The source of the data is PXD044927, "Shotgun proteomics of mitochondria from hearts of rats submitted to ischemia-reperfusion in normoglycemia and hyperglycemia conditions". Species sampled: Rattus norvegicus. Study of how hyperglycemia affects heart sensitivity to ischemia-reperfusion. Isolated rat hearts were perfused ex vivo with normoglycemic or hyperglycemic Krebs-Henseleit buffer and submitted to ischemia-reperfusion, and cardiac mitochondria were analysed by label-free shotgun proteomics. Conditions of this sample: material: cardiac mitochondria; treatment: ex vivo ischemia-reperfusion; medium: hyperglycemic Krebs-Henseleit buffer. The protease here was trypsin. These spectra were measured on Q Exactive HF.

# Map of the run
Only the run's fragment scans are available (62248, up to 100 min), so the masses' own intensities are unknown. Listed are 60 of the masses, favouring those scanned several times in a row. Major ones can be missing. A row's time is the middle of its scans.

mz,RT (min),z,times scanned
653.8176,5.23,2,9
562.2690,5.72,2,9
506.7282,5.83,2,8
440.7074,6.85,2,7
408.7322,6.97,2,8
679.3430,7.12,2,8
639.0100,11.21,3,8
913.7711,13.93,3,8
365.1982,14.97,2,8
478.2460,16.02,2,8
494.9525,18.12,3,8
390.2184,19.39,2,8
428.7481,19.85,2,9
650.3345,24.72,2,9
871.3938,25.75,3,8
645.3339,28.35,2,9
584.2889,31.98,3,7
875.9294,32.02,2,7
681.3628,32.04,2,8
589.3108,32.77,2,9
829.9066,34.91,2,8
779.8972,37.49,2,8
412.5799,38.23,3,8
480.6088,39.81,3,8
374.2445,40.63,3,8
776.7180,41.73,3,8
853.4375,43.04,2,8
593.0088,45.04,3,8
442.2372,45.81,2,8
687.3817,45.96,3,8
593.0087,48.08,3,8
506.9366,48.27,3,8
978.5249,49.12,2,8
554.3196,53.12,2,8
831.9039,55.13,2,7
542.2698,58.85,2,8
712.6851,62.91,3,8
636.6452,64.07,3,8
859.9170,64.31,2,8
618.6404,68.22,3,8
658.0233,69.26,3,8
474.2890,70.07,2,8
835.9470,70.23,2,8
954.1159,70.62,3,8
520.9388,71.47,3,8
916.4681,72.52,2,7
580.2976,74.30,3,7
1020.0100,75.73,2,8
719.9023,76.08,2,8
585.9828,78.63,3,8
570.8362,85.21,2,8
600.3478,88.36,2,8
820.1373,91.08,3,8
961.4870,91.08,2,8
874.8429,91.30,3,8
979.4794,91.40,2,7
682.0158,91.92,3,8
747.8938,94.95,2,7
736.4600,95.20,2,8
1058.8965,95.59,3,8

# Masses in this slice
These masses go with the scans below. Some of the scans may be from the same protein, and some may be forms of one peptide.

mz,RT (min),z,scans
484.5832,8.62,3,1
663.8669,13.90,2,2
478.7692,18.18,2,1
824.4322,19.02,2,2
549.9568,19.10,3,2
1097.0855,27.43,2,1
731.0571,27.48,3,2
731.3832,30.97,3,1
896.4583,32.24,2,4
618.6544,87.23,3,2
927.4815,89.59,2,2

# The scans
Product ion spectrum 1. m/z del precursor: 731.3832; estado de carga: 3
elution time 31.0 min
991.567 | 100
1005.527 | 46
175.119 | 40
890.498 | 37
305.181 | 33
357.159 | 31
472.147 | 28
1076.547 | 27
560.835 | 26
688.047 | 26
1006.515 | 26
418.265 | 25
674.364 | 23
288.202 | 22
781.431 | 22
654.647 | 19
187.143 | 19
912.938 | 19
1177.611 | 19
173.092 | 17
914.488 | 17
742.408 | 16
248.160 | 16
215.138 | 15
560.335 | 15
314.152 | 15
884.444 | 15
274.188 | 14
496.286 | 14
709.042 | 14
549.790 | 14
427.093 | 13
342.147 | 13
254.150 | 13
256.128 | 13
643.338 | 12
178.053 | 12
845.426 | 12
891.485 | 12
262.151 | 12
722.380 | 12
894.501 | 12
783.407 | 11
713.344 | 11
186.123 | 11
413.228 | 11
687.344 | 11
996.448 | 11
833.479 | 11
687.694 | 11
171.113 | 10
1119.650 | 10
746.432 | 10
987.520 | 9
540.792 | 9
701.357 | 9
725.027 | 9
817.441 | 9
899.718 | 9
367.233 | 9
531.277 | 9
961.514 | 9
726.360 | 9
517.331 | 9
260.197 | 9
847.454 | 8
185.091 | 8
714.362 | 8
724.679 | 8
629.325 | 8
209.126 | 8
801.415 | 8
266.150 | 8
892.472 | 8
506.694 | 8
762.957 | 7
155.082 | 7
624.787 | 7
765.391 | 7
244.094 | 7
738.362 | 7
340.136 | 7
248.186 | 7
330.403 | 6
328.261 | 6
Matched peaks: y2 = 248.160 | y3 = 305.181 | y4 = 418.265 | y5 = 517.331 | y7 = 746.432 | y8 = 833.479 | y9 = 890.498 | y10 = 1005.527 | y11 = 1076.547 | y12 = 1177.611 | b2 = 215.138 | b6 = 643.338 | b7 = 742.408 | b9 = 914.488 | y10-H2O = 987.520 | b3-H2O = 254.150 | b8-H2O++ = 413.228 | b11-H2O++ = 549.790 | b16-H2O++ = 765.391 | a2 = 187.143 | internal ADG = 244.094
Proposed peptide: ITGKN(+0.98)QVTATTADGSTQVIGTK
Estimated confidence: about even
Other possibilities: ITGKNQ(+0.98)VTATTADGSTQVIGTK [less likely]
The site of the modification is ambiguous.

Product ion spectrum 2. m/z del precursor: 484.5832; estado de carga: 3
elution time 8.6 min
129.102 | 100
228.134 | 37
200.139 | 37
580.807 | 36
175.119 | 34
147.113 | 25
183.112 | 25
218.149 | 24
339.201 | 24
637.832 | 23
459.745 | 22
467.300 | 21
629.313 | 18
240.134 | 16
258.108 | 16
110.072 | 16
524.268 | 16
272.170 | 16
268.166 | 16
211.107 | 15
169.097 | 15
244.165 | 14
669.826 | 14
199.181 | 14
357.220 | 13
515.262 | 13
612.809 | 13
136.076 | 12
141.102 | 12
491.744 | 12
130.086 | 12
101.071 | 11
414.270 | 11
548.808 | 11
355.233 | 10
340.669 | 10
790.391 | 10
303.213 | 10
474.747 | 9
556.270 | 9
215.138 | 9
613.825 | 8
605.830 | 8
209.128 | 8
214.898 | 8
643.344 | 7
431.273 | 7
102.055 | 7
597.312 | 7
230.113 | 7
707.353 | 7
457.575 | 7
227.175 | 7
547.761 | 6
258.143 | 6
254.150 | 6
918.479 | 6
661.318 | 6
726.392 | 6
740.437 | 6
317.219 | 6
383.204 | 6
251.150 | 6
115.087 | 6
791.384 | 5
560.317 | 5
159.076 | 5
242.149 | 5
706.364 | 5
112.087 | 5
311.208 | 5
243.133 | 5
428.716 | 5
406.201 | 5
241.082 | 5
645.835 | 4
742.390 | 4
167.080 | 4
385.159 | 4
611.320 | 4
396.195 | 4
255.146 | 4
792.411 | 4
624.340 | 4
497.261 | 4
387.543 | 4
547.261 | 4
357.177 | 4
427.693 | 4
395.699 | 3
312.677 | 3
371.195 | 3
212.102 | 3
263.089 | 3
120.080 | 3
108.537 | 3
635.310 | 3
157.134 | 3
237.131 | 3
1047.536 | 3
Matched peaks: y1 = 175.119 | y2 = 303.213 | y3 = 431.273 | y4 = 560.317 | y5 = 707.353 | y6++ = 427.693 | y7++ = 491.744 | y8++ = 556.270 | y9++ = 612.809 | y10++ = 669.826 | b2 = 228.134 | y6-CH4SO = 790.391 | y6-CH4SO++ = 395.699 | y7-CH4SO = 918.479 | y7-CH4SO++ = 459.745 | y8-CH4SO++ = 524.268 | y8-H2O++ = 547.261 | y8-NH3++ = 547.761 | y9-CH4SO++ = 580.807 | y10-CH4SO++ = 637.832 | y10-NH3++ = 661.318 | b2-NH3 = 211.107 | a2 = 200.139 | internal NLE = 357.177 | Q immonium = 101.071 | E immonium = 102.055 | R-NH3 immonium = 112.087
Proposed peptide: LNLEKM(+15.99)M(+15.99)EQKR
Estimated confidence: almost certain

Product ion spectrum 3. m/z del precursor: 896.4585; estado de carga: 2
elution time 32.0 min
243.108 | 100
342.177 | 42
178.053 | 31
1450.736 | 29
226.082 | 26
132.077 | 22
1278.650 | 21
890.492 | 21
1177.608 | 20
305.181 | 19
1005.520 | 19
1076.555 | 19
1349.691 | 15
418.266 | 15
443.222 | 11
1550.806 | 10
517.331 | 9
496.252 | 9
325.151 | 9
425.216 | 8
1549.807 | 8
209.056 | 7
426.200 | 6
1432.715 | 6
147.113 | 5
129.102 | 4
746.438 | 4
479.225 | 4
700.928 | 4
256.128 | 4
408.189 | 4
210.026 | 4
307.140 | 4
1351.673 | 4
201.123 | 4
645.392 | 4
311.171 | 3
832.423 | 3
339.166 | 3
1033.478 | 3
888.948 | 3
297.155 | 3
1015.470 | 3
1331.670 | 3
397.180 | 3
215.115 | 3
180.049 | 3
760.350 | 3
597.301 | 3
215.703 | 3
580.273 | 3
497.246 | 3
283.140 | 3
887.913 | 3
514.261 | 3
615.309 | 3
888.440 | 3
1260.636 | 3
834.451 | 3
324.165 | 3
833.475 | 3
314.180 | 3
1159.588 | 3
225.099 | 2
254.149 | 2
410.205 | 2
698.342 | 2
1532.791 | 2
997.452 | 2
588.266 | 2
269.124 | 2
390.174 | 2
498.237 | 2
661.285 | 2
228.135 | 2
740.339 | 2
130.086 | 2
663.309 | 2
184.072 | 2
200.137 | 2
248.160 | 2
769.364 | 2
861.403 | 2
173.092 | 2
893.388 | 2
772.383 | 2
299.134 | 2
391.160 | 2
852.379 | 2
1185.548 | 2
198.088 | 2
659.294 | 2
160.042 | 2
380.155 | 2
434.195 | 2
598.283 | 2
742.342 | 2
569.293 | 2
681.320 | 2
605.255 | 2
Matched peaks: y1 = 147.113 | y2 = 248.160 | y3 = 305.181 | y4 = 418.266 | y5 = 517.331 | y6 = 645.392 | y7 = 746.438 | y8 = 833.475 | y9 = 890.492 | y10 = 1005.520 | y11 = 1076.555 | y12 = 1177.608 | y13 = 1278.650 | y14 = 1349.691 | y15 = 1450.736 | y16 = 1549.807 | b2 = 243.108 | b3 = 342.177 | b4 = 443.222 | b5 = 514.261 | b6 = 615.309 | y1-H2O = 129.102 | y1-NH3 = 130.086 | y12-H2O = 1159.588 | y13-H2O = 1260.636 | y14-H2O = 1331.670 | y15-H2O = 1432.715 | y16-NH3 = 1532.791 | b2-H2O = 225.099 | b2-NH3 = 226.082 | b3-H2O = 324.165 | b3-NH3 = 325.151 | b4-H2O = 425.216 | b4-NH3 = 426.200 | b5-H2O = 496.252 | b6-H2O = 597.301 | b6-NH3 = 598.283 | b7-H2O = 698.342 | a2 = 215.115 | a3 = 314.180 | internal TA = 173.092 | internal QV-CO = 200.137 | internal VT = 201.123 | internal QV = 228.135 | y16 isotope = 1550.806
Proposed peptide: NQVTATTADGSTQVIGTK
Estimated confidence: almost certain

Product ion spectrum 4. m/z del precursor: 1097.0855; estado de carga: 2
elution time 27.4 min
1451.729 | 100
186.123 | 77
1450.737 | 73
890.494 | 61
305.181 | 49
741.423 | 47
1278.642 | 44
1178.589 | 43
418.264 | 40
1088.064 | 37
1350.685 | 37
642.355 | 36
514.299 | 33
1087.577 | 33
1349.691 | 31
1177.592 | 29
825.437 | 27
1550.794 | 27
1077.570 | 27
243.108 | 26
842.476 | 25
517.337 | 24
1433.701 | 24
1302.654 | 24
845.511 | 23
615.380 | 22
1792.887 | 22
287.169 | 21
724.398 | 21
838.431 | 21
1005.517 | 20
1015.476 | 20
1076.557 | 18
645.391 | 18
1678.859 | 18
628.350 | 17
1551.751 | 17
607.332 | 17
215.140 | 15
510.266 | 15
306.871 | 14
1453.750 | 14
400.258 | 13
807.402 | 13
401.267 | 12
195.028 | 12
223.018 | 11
Matched peaks: y3 = 305.181 | y4 = 418.264 | y5 = 517.337 | y6 = 645.391 | y9 = 890.494 | y10 = 1005.517 | y11 = 1076.557 | y12 = 1177.592 | y13 = 1278.642 | y14 = 1349.691 | y15 = 1450.737 | b2 = 215.140 | b4 = 400.258 | b5 = 514.299 | b6 = 642.355 | b7 = 741.423 | b8 = 842.476 | y3-H2O = 287.169 | y15-NH3 = 1433.701 | b7-NH3 = 724.398 | b8-NH3 = 825.437 | precursor-NH3++ = 1087.577 | internal GK = 186.123 | internal NQ = 243.108 | y11 isotope = 1077.570 | y12 isotope = 1178.589 | y14 isotope = 1350.685 | y15 isotope = 1451.729
Proposed peptide: ITGKNQVTATTADGSTQVIGTK as its M+2 isotope
Estimated confidence: almost certain

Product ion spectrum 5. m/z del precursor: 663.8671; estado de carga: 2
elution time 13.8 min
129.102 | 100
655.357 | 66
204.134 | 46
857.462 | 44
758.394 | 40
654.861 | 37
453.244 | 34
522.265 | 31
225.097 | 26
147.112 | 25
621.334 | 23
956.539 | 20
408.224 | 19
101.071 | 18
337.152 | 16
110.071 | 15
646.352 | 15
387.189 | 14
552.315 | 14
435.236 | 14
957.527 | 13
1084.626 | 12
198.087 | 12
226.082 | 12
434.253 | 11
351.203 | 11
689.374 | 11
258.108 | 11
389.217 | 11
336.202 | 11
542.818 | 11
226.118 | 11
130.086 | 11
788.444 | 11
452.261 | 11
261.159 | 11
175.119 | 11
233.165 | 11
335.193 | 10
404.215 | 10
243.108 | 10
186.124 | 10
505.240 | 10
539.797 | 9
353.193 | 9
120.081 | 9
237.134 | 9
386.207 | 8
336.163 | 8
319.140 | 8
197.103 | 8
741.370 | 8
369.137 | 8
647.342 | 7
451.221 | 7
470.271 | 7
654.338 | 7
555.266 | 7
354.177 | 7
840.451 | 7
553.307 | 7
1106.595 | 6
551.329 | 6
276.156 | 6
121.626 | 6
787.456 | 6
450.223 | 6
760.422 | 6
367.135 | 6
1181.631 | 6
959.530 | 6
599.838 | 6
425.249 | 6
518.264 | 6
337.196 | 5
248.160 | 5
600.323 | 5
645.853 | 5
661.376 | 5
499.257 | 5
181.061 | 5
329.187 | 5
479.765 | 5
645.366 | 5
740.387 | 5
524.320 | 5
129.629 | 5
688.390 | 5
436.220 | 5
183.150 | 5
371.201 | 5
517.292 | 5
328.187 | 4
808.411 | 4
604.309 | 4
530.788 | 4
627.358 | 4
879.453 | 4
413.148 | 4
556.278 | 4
Matched peaks: y1 = 147.112 | y2 = 204.134 | y3 = 351.203 | y4 = 408.224 | y5 = 522.265 | y6 = 621.334 | y7 = 758.394 | y8 = 857.462 | y9 = 956.539 | y10 = 1084.626 | y10++ = 542.818 | y11++ = 599.838 | b2 = 243.108 | b3 = 371.201 | b4 = 470.271 | y1-H2O = 129.102 | y1-NH3 = 130.086 | y2-H2O = 186.124 | y5-NH3 = 505.240 | y6-NH3 = 604.309 | y7-NH3 = 741.370 | y11-NH3 = 1181.631 | b2-H2O = 225.097 | b2-NH3 = 226.082 | b3-H2O = 353.193 | b3-NH3 = 354.177 | b4-H2O = 452.261 | b4-NH3 = 453.244 | b5-H2O = 551.329 | b5-NH3 = 552.315 | b6-H2O = 688.390 | b6-NH3 = 689.374 | b7-H2O = 787.456 | b7-NH3 = 788.444 | b9-H2O++ = 479.765 | a1 = 101.071 | precursor-H2O++ = 654.861 | precursor-NH3++ = 655.357 | internal VH = 237.134 | internal NGF = 319.140 | internal VVH = 336.202 | H immonium = 110.071 | F immonium = 120.081
Proposed peptide: QNKVVHVNGFGK
Estimated confidence: almost certain

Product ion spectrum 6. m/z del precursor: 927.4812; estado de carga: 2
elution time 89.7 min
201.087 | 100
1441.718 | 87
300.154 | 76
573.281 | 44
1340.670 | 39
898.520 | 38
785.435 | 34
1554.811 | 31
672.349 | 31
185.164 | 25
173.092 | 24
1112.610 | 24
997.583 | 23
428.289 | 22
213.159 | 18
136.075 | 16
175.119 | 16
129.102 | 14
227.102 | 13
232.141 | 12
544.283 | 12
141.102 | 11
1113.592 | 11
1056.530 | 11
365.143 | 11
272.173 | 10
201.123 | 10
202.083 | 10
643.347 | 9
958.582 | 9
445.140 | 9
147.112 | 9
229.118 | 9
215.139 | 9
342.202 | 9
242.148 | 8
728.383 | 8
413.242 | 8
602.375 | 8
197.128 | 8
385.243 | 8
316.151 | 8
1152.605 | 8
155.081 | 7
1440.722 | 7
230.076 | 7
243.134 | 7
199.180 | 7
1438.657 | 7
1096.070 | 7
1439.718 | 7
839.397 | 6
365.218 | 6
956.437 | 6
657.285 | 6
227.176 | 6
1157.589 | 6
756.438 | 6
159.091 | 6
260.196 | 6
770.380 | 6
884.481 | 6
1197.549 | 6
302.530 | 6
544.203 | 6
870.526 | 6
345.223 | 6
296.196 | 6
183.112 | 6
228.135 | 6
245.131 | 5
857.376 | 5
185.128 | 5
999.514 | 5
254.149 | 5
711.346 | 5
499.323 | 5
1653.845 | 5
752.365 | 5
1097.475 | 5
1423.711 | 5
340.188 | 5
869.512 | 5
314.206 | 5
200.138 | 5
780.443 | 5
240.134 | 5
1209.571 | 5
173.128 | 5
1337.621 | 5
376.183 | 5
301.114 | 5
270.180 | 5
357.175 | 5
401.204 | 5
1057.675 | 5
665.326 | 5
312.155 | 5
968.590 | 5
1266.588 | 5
Matched peaks: y1 = 175.119 | y2 = 232.141 | y3 = 345.223 | y4 = 573.281 | y5 = 672.349 | y6 = 785.435 | y7 = 898.520 | y8 = 997.583 | y9 = 1112.610 | y10 = 1340.670 | y11 = 1441.718 | y12 = 1554.811 | y13 = 1653.845 | b2 = 201.087 | b3 = 300.154 | b4 = 413.242 | b7 = 857.376 | b8 = 956.437 | y11-H2O = 1423.711 | a2 = 173.092 | a4 = 385.243 | internal VI-CO = 185.164 | internal IT-H2O = 197.128 | internal LL-CO = 199.180 | internal EV-CO = 201.123 | internal VI = 213.159 | internal IT = 215.139 | internal LL = 227.176 | internal EV = 229.118 | internal VIT-H2O = 296.196 | internal VIT = 314.206 | internal EVI = 342.202 | internal TC(+125.05)D = 445.140 | internal TC(+125.05)DV = 544.203
Proposed peptide: AEVITC(+125.05)DVLLVC(+125.05)IGR
Estimated confidence: almost certain

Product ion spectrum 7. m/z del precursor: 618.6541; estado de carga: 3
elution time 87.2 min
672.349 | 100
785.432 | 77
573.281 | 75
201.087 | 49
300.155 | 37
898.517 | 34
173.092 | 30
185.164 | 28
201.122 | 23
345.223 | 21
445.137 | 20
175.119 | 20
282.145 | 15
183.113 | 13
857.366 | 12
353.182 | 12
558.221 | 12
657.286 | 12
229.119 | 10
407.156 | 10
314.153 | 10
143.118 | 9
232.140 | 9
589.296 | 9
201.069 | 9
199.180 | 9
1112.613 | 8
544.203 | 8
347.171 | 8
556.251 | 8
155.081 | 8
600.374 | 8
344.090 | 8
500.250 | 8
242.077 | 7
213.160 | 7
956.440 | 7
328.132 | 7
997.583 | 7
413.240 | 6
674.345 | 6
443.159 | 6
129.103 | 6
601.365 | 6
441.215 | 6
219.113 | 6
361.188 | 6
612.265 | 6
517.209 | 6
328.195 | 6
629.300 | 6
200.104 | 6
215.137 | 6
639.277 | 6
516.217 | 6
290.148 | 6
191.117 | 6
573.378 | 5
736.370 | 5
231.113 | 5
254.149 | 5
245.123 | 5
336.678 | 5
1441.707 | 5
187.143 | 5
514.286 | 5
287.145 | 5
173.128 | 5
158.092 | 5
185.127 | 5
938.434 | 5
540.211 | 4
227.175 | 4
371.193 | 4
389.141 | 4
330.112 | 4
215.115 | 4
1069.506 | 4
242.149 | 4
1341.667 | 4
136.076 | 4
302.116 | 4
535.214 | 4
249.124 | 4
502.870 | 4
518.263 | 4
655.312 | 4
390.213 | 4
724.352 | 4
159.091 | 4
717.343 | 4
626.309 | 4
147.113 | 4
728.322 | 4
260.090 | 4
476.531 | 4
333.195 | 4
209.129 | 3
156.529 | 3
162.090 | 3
Same neutral mass as scan 6, in a different charge state, but 3 min earlier. The peaks in common include that scan's y3, y4, y5, y6, y7, y8, y9 and y11.
Matched peaks: y1 = 175.119 | y2 = 232.140 | y3 = 345.223 | y4 = 573.281 | y4++ = 287.145 | y5 = 672.349 | y5++ = 336.678 | y6 = 785.432 | y7 = 898.517 | y8 = 997.583 | y9 = 1112.613 | y11 = 1441.707 | b2 = 201.087 | b3 = 300.155 | b4 = 413.240 | b5 = 514.286 | b7 = 857.366 | b8 = 956.440 | y1-NH3 = 158.092 | y2-NH3 = 215.115 | y3-NH3 = 328.195 | y4-NH3 = 556.251 | b3-H2O = 282.145 | b8-H2O = 938.434 | a2 = 173.092 | internal VI-CO = 185.164 | internal IT-CO = 187.143 | internal LL-CO = 199.180 | internal EV-CO = 201.122 | internal VI = 213.160 | internal IT = 215.137 | internal LL = 227.175 | internal EV = 229.119 | internal TC(+125.05)-CO = 302.116 | internal VC(+125.05) = 328.132 | internal TC(+125.05) = 330.112 | internal C(+125.05)D = 344.090 | internal LVC(+125.05) = 441.215 | internal C(+125.05)DV = 443.159 | internal TC(+125.05)D = 445.137 | internal TC(+125.05)DV = 544.203 | internal ITC(+125.05)D = 558.221
Proposed peptide: AEVITC(+125.05)DVLLVC(+125.05)IGR
Estimated confidence: almost certain

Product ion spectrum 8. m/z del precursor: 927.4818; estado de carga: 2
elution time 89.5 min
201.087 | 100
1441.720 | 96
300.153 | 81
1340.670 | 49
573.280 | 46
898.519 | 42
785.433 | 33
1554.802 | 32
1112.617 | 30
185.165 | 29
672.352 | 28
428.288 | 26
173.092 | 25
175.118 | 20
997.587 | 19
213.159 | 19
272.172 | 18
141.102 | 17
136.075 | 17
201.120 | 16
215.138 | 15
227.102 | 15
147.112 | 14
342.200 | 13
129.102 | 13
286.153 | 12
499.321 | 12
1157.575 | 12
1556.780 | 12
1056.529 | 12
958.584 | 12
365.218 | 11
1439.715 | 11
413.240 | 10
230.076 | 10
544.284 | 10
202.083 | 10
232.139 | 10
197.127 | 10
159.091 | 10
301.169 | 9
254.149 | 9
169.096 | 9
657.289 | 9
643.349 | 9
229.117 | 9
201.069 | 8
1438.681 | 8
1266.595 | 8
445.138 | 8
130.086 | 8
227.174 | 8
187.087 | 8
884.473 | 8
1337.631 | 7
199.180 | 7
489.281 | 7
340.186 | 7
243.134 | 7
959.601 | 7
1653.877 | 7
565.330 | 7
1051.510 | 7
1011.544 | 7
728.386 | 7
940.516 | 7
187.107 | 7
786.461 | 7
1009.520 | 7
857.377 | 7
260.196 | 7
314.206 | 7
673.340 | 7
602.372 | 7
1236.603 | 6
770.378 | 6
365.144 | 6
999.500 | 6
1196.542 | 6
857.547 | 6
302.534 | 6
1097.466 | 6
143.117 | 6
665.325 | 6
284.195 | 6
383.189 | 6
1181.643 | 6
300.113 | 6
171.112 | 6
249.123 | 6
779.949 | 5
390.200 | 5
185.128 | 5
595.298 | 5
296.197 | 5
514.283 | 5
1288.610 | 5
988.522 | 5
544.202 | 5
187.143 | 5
Same precursor as scan 6 and at about the same time. Recurring here: that scan's y6, y7, y8, y9, y10, y11, y12 and y13.
Matched peaks: y1 = 175.118 | y2 = 232.139 | y4 = 573.280 | y5 = 672.352 | y6 = 785.433 | y7 = 898.519 | y8 = 997.587 | y9 = 1112.617 | y10 = 1340.670 | y11 = 1441.720 | y12 = 1554.802 | y13 = 1653.877 | b2 = 201.087 | b3 = 300.153 | b4 = 413.240 | b5 = 514.283 | b7 = 857.377 | b9-H2O = 1051.510 | a2 = 173.092 | internal IG-CO = 143.117 | internal IG = 171.112 | internal VI-CO = 185.165 | internal IT-CO = 187.143 | internal IT-H2O = 197.127 | internal LL-CO = 199.180 | internal VI = 213.159 | internal IT = 215.138 | internal LL = 227.174 | internal EV = 229.117 | internal VIT-H2O = 296.197 | internal VIT = 314.206 | internal EVI = 342.200 | internal TC(+125.05)D = 445.138
Proposed peptide: AEVITC(+125.05)DVLLVC(+125.05)IGR
Estimated confidence: almost certain

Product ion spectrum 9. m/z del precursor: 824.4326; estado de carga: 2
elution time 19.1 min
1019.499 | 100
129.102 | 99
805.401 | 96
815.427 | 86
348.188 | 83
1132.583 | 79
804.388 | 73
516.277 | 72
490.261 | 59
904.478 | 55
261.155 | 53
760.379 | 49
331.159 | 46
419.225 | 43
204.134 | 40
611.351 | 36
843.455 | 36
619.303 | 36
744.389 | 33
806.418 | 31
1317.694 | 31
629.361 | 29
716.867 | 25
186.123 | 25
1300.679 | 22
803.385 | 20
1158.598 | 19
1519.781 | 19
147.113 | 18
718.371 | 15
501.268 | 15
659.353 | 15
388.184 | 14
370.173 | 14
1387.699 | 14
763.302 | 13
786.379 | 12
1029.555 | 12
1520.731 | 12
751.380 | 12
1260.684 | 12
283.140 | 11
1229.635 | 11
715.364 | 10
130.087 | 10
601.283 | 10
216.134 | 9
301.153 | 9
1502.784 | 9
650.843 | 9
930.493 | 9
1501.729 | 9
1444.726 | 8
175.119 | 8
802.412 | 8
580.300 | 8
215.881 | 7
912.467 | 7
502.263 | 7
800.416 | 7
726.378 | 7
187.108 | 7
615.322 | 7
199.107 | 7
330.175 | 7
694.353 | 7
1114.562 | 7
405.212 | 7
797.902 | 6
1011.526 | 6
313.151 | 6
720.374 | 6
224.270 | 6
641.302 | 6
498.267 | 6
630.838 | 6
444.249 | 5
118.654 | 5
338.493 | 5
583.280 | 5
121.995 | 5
Matched peaks: y1 = 147.113 | y2 = 204.134 | y3 = 261.155 | y4 = 348.188 | y5 = 419.225 | y6 = 490.261 | y7 = 619.303 | y8 = 718.371 | y9 = 805.401 | y10 = 904.478 | y11 = 1019.499 | y12 = 1132.583 | y13 = 1260.684 | y13++ = 630.838 | y14 = 1317.694 | y14++ = 659.353 | y15++ = 716.867 | y16++ = 760.379 | b2 = 216.134 | b3 = 331.159 | b4 = 388.184 | b5 = 516.277 | b6 = 629.361 | b7 = 744.389 | b8 = 843.455 | b9 = 930.493 | b10 = 1029.555 | b11 = 1158.598 | b12 = 1229.635 | b12++ = 615.322 | b13 = 1300.679 | b13++ = 650.843 | b14 = 1387.699 | b14++ = 694.353 | b15 = 1444.726 | b16++ = 751.380 | y1-H2O = 129.102 | y1-NH3 = 130.087 | y2-H2O = 186.123 | y2-NH3 = 187.108 | y4-H2O = 330.175 | y12-H2O = 1114.562 | b2-NH3 = 199.107 | b3-H2O = 313.151 | b4-H2O = 370.173 | b5-H2O = 498.267 | b6-H2O = 611.351 | b7-H2O = 726.378 | b9-H2O = 912.467 | precursor-H2O++ = 815.427 | internal DGK = 301.153
Proposed peptide: KSDGKIDVSVEAASGGK
Estimated confidence: almost certain

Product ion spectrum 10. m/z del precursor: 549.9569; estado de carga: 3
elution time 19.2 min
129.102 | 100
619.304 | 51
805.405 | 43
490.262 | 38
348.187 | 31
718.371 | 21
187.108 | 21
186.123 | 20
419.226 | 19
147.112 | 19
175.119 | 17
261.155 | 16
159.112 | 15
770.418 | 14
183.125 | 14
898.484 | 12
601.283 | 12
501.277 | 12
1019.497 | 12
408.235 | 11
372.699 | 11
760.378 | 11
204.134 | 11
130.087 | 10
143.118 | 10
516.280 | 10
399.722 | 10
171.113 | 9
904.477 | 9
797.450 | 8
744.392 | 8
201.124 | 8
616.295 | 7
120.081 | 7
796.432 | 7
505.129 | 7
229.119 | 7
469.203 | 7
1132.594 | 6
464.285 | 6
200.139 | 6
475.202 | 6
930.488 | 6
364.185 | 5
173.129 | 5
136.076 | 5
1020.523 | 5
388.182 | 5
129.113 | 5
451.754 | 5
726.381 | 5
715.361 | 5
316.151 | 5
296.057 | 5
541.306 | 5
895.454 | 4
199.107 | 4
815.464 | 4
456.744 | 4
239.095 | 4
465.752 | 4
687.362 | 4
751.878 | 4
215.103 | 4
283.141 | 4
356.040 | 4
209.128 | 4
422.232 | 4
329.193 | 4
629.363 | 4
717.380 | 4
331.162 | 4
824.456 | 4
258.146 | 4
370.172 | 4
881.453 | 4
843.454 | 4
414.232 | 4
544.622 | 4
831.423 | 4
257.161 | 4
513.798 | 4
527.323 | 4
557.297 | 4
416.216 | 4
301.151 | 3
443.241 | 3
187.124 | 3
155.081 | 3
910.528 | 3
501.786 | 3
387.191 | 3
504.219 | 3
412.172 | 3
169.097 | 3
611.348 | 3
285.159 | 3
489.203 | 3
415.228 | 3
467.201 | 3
Same neutral mass as scan 9, in a different charge state and at about the same time. The peaks in common include that scan's y6, y7, y8, y9, y10, y11, y12 and y16++.
Matched peaks: y1 = 147.112 | y2 = 204.134 | y3 = 261.155 | y4 = 348.187 | y5 = 419.226 | y6 = 490.262 | y7 = 619.304 | y8 = 718.371 | y9 = 805.405 | y10 = 904.477 | y11 = 1019.497 | y12 = 1132.594 | y16++ = 760.378 | b3 = 331.162 | b4 = 388.182 | b5 = 516.280 | b6 = 629.363 | b7 = 744.392 | b7++ = 372.699 | b8 = 843.454 | b8++ = 422.232 | b9 = 930.488 | b9++ = 465.752 | y1-H2O = 129.102 | y1-NH3 = 130.087 | y2-H2O = 186.123 | y2-NH3 = 187.108 | y7-H2O++ = 301.151 | y16-NH3++ = 751.878 | b2-NH3 = 199.107 | b4-H2O = 370.172 | b6-H2O = 611.348 | b7-H2O = 726.381 | b7-NH3++ = 364.185 | b9-H2O++ = 456.744 | a8 = 815.464 | internal ID-CO = 201.124 | internal DV = 215.103 | internal ID = 229.119 | internal SVE = 316.151 | internal DGKI = 414.232
Proposed peptide: KSDGKIDVSVEAASGGK
Estimated confidence: almost certain

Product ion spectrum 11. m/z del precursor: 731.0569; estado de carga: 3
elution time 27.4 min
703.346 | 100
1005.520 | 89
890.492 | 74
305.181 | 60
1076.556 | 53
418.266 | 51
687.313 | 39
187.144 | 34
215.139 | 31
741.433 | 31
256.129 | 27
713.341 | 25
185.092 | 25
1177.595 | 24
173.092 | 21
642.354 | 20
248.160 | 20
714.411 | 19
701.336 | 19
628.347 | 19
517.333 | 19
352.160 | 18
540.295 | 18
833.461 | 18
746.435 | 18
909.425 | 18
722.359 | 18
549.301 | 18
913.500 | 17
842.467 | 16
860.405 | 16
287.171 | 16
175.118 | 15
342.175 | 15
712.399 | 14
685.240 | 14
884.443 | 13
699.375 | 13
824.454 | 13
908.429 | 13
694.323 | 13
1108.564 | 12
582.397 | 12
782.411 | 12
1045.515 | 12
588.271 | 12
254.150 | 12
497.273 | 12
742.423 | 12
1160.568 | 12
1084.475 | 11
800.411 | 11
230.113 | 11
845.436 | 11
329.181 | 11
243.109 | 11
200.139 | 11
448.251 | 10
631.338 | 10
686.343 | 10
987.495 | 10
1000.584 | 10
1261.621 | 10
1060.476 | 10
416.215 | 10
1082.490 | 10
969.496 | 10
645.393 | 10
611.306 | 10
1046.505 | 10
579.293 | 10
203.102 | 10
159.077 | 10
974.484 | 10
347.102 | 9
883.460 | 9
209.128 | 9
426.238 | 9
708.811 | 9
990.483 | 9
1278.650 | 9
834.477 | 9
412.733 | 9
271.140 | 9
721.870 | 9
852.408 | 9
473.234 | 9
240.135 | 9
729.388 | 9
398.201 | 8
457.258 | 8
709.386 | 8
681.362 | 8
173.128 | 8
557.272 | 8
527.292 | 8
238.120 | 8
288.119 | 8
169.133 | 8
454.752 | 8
Relative to scan 3, the neutral mass is about 399.25 Da heavier. Shared peaks include that scan's y6, y7, y8, y9, y10, y11, y12 and y13. Moved by the same mass: scan 3's b2 to 642.354 (b6 here), b3 to 741.433 (b7 here), b4 to 842.467 (b8 here), b5 to 913.500 (b9 here).
Matched peaks: y2 = 248.160 | y3 = 305.181 | y4 = 418.266 | y5 = 517.333 | y6 = 645.393 | y7 = 746.435 | y8 = 833.461 | y9 = 890.492 | y10 = 1005.520 | y11 = 1076.556 | y12 = 1177.595 | y13 = 1278.650 | b2 = 215.139 | b6 = 642.354 | b7 = 741.433 | b8 = 842.467 | b9 = 913.500 | b9++ = 457.258 | y3-H2O = 287.171 | y12-NH3 = 1160.568 | y13-NH3 = 1261.621 | b3-H2O = 254.150 | b5-NH3 = 497.273 | b8-H2O = 824.454 | b8-H2O++ = 412.733 | b9-H2O++ = 448.251 | b11-H2O++ = 549.301 | a2 = 187.144 | internal TG = 159.077 | internal TA = 173.092 | internal TT-H2O = 185.092 | internal TT = 203.102 | internal TQ = 230.113 | internal NQ = 243.109 | internal TAD = 288.119 | internal QVT = 329.181 | internal NQV = 342.175 | internal STQV = 416.215
Proposed peptide: ITGKNQVTATTADGSTQVIGTK
Estimated confidence: almost certain

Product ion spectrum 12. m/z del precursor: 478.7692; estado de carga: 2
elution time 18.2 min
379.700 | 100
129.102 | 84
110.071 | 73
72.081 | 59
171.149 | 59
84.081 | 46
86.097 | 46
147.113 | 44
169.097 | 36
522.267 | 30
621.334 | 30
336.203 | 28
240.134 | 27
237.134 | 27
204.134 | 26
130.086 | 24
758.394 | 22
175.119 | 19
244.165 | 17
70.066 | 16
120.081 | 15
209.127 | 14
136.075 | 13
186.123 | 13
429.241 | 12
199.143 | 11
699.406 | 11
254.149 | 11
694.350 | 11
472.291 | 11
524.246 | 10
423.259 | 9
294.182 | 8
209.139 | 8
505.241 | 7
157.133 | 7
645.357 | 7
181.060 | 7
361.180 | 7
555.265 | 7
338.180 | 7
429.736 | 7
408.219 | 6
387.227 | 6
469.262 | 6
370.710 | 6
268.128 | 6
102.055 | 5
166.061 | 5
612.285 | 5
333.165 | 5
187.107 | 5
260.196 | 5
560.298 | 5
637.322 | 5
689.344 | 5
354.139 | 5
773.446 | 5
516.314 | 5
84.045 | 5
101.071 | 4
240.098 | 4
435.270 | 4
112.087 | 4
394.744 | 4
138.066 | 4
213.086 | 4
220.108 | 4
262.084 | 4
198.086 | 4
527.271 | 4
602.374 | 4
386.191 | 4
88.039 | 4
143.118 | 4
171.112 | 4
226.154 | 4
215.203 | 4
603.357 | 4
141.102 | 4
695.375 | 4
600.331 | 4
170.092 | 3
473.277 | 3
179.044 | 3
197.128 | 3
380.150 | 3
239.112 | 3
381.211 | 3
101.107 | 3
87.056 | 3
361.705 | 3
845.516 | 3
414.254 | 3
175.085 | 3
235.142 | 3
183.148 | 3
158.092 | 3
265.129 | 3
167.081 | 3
Compared with scan 5, the neutral mass is about 370.20 Da lighter. The peaks in common include that scan's y1, y2, y4, y5, y6 and y7.
Matched peaks: y1 = 147.113 | y2 = 204.134 | y4 = 408.219 | y5 = 522.267 | y6 = 621.334 | y7 = 758.394 | y7++ = 379.700 | b2 = 199.143 | b3 = 336.203 | b4 = 435.270 | y1-H2O = 129.102 | y1-NH3 = 130.086 | y2-H2O = 186.123 | y2-NH3 = 187.107 | y5-NH3 = 505.241 | a2 = 171.149 | internal VH-CO = 209.139 | internal VH = 237.134 | V immonium = 72.081 | K-NH3 immonium = 84.081 | N immonium = 87.056 | K immonium = 101.107 | H immonium = 110.071 | F immonium = 120.081
Proposed peptide: VVHVNGFGK
Estimated confidence: almost certain

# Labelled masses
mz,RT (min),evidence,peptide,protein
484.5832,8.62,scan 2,LNLEKM(+15.99)M(+15.99)EQKR,Dld
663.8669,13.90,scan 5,QNKVVHVNGFGK,Dld
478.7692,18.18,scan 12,VVHVNGFGK,Dld
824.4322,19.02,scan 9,KSDGKIDVSVEAASGGK,Dld
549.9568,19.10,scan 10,KSDGKIDVSVEAASGGK,Dld
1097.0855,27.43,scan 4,ITGKNQVTATTADGSTQVIGTK as its M+2 isotope,Dld
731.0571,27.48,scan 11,ITGKNQVTATTADGSTQVIGTK,Dld
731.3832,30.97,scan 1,ITGKN(+0.98)QVTATTADGSTQVIGTK (site uncertain),Dld
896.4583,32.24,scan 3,NQVTATTADGSTQVIGTK,Dld
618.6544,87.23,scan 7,AEVITC(+125.05)DVLLVC(+125.05)IGR,Dld
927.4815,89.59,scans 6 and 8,AEVITC(+125.05)DVLLVC(+125.05)IGR,Dld

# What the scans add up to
- Scans 1, 2, 3, 4, 5, 6, 7, 8, 9, 10, 11 and 12: 7 peptides of Dihydrolipoyl dehydrogenase, mitochondrial (Dld, Q6P6R2). These scans cover residues 118-128, 144-177 and 284-315 of its 509 residues.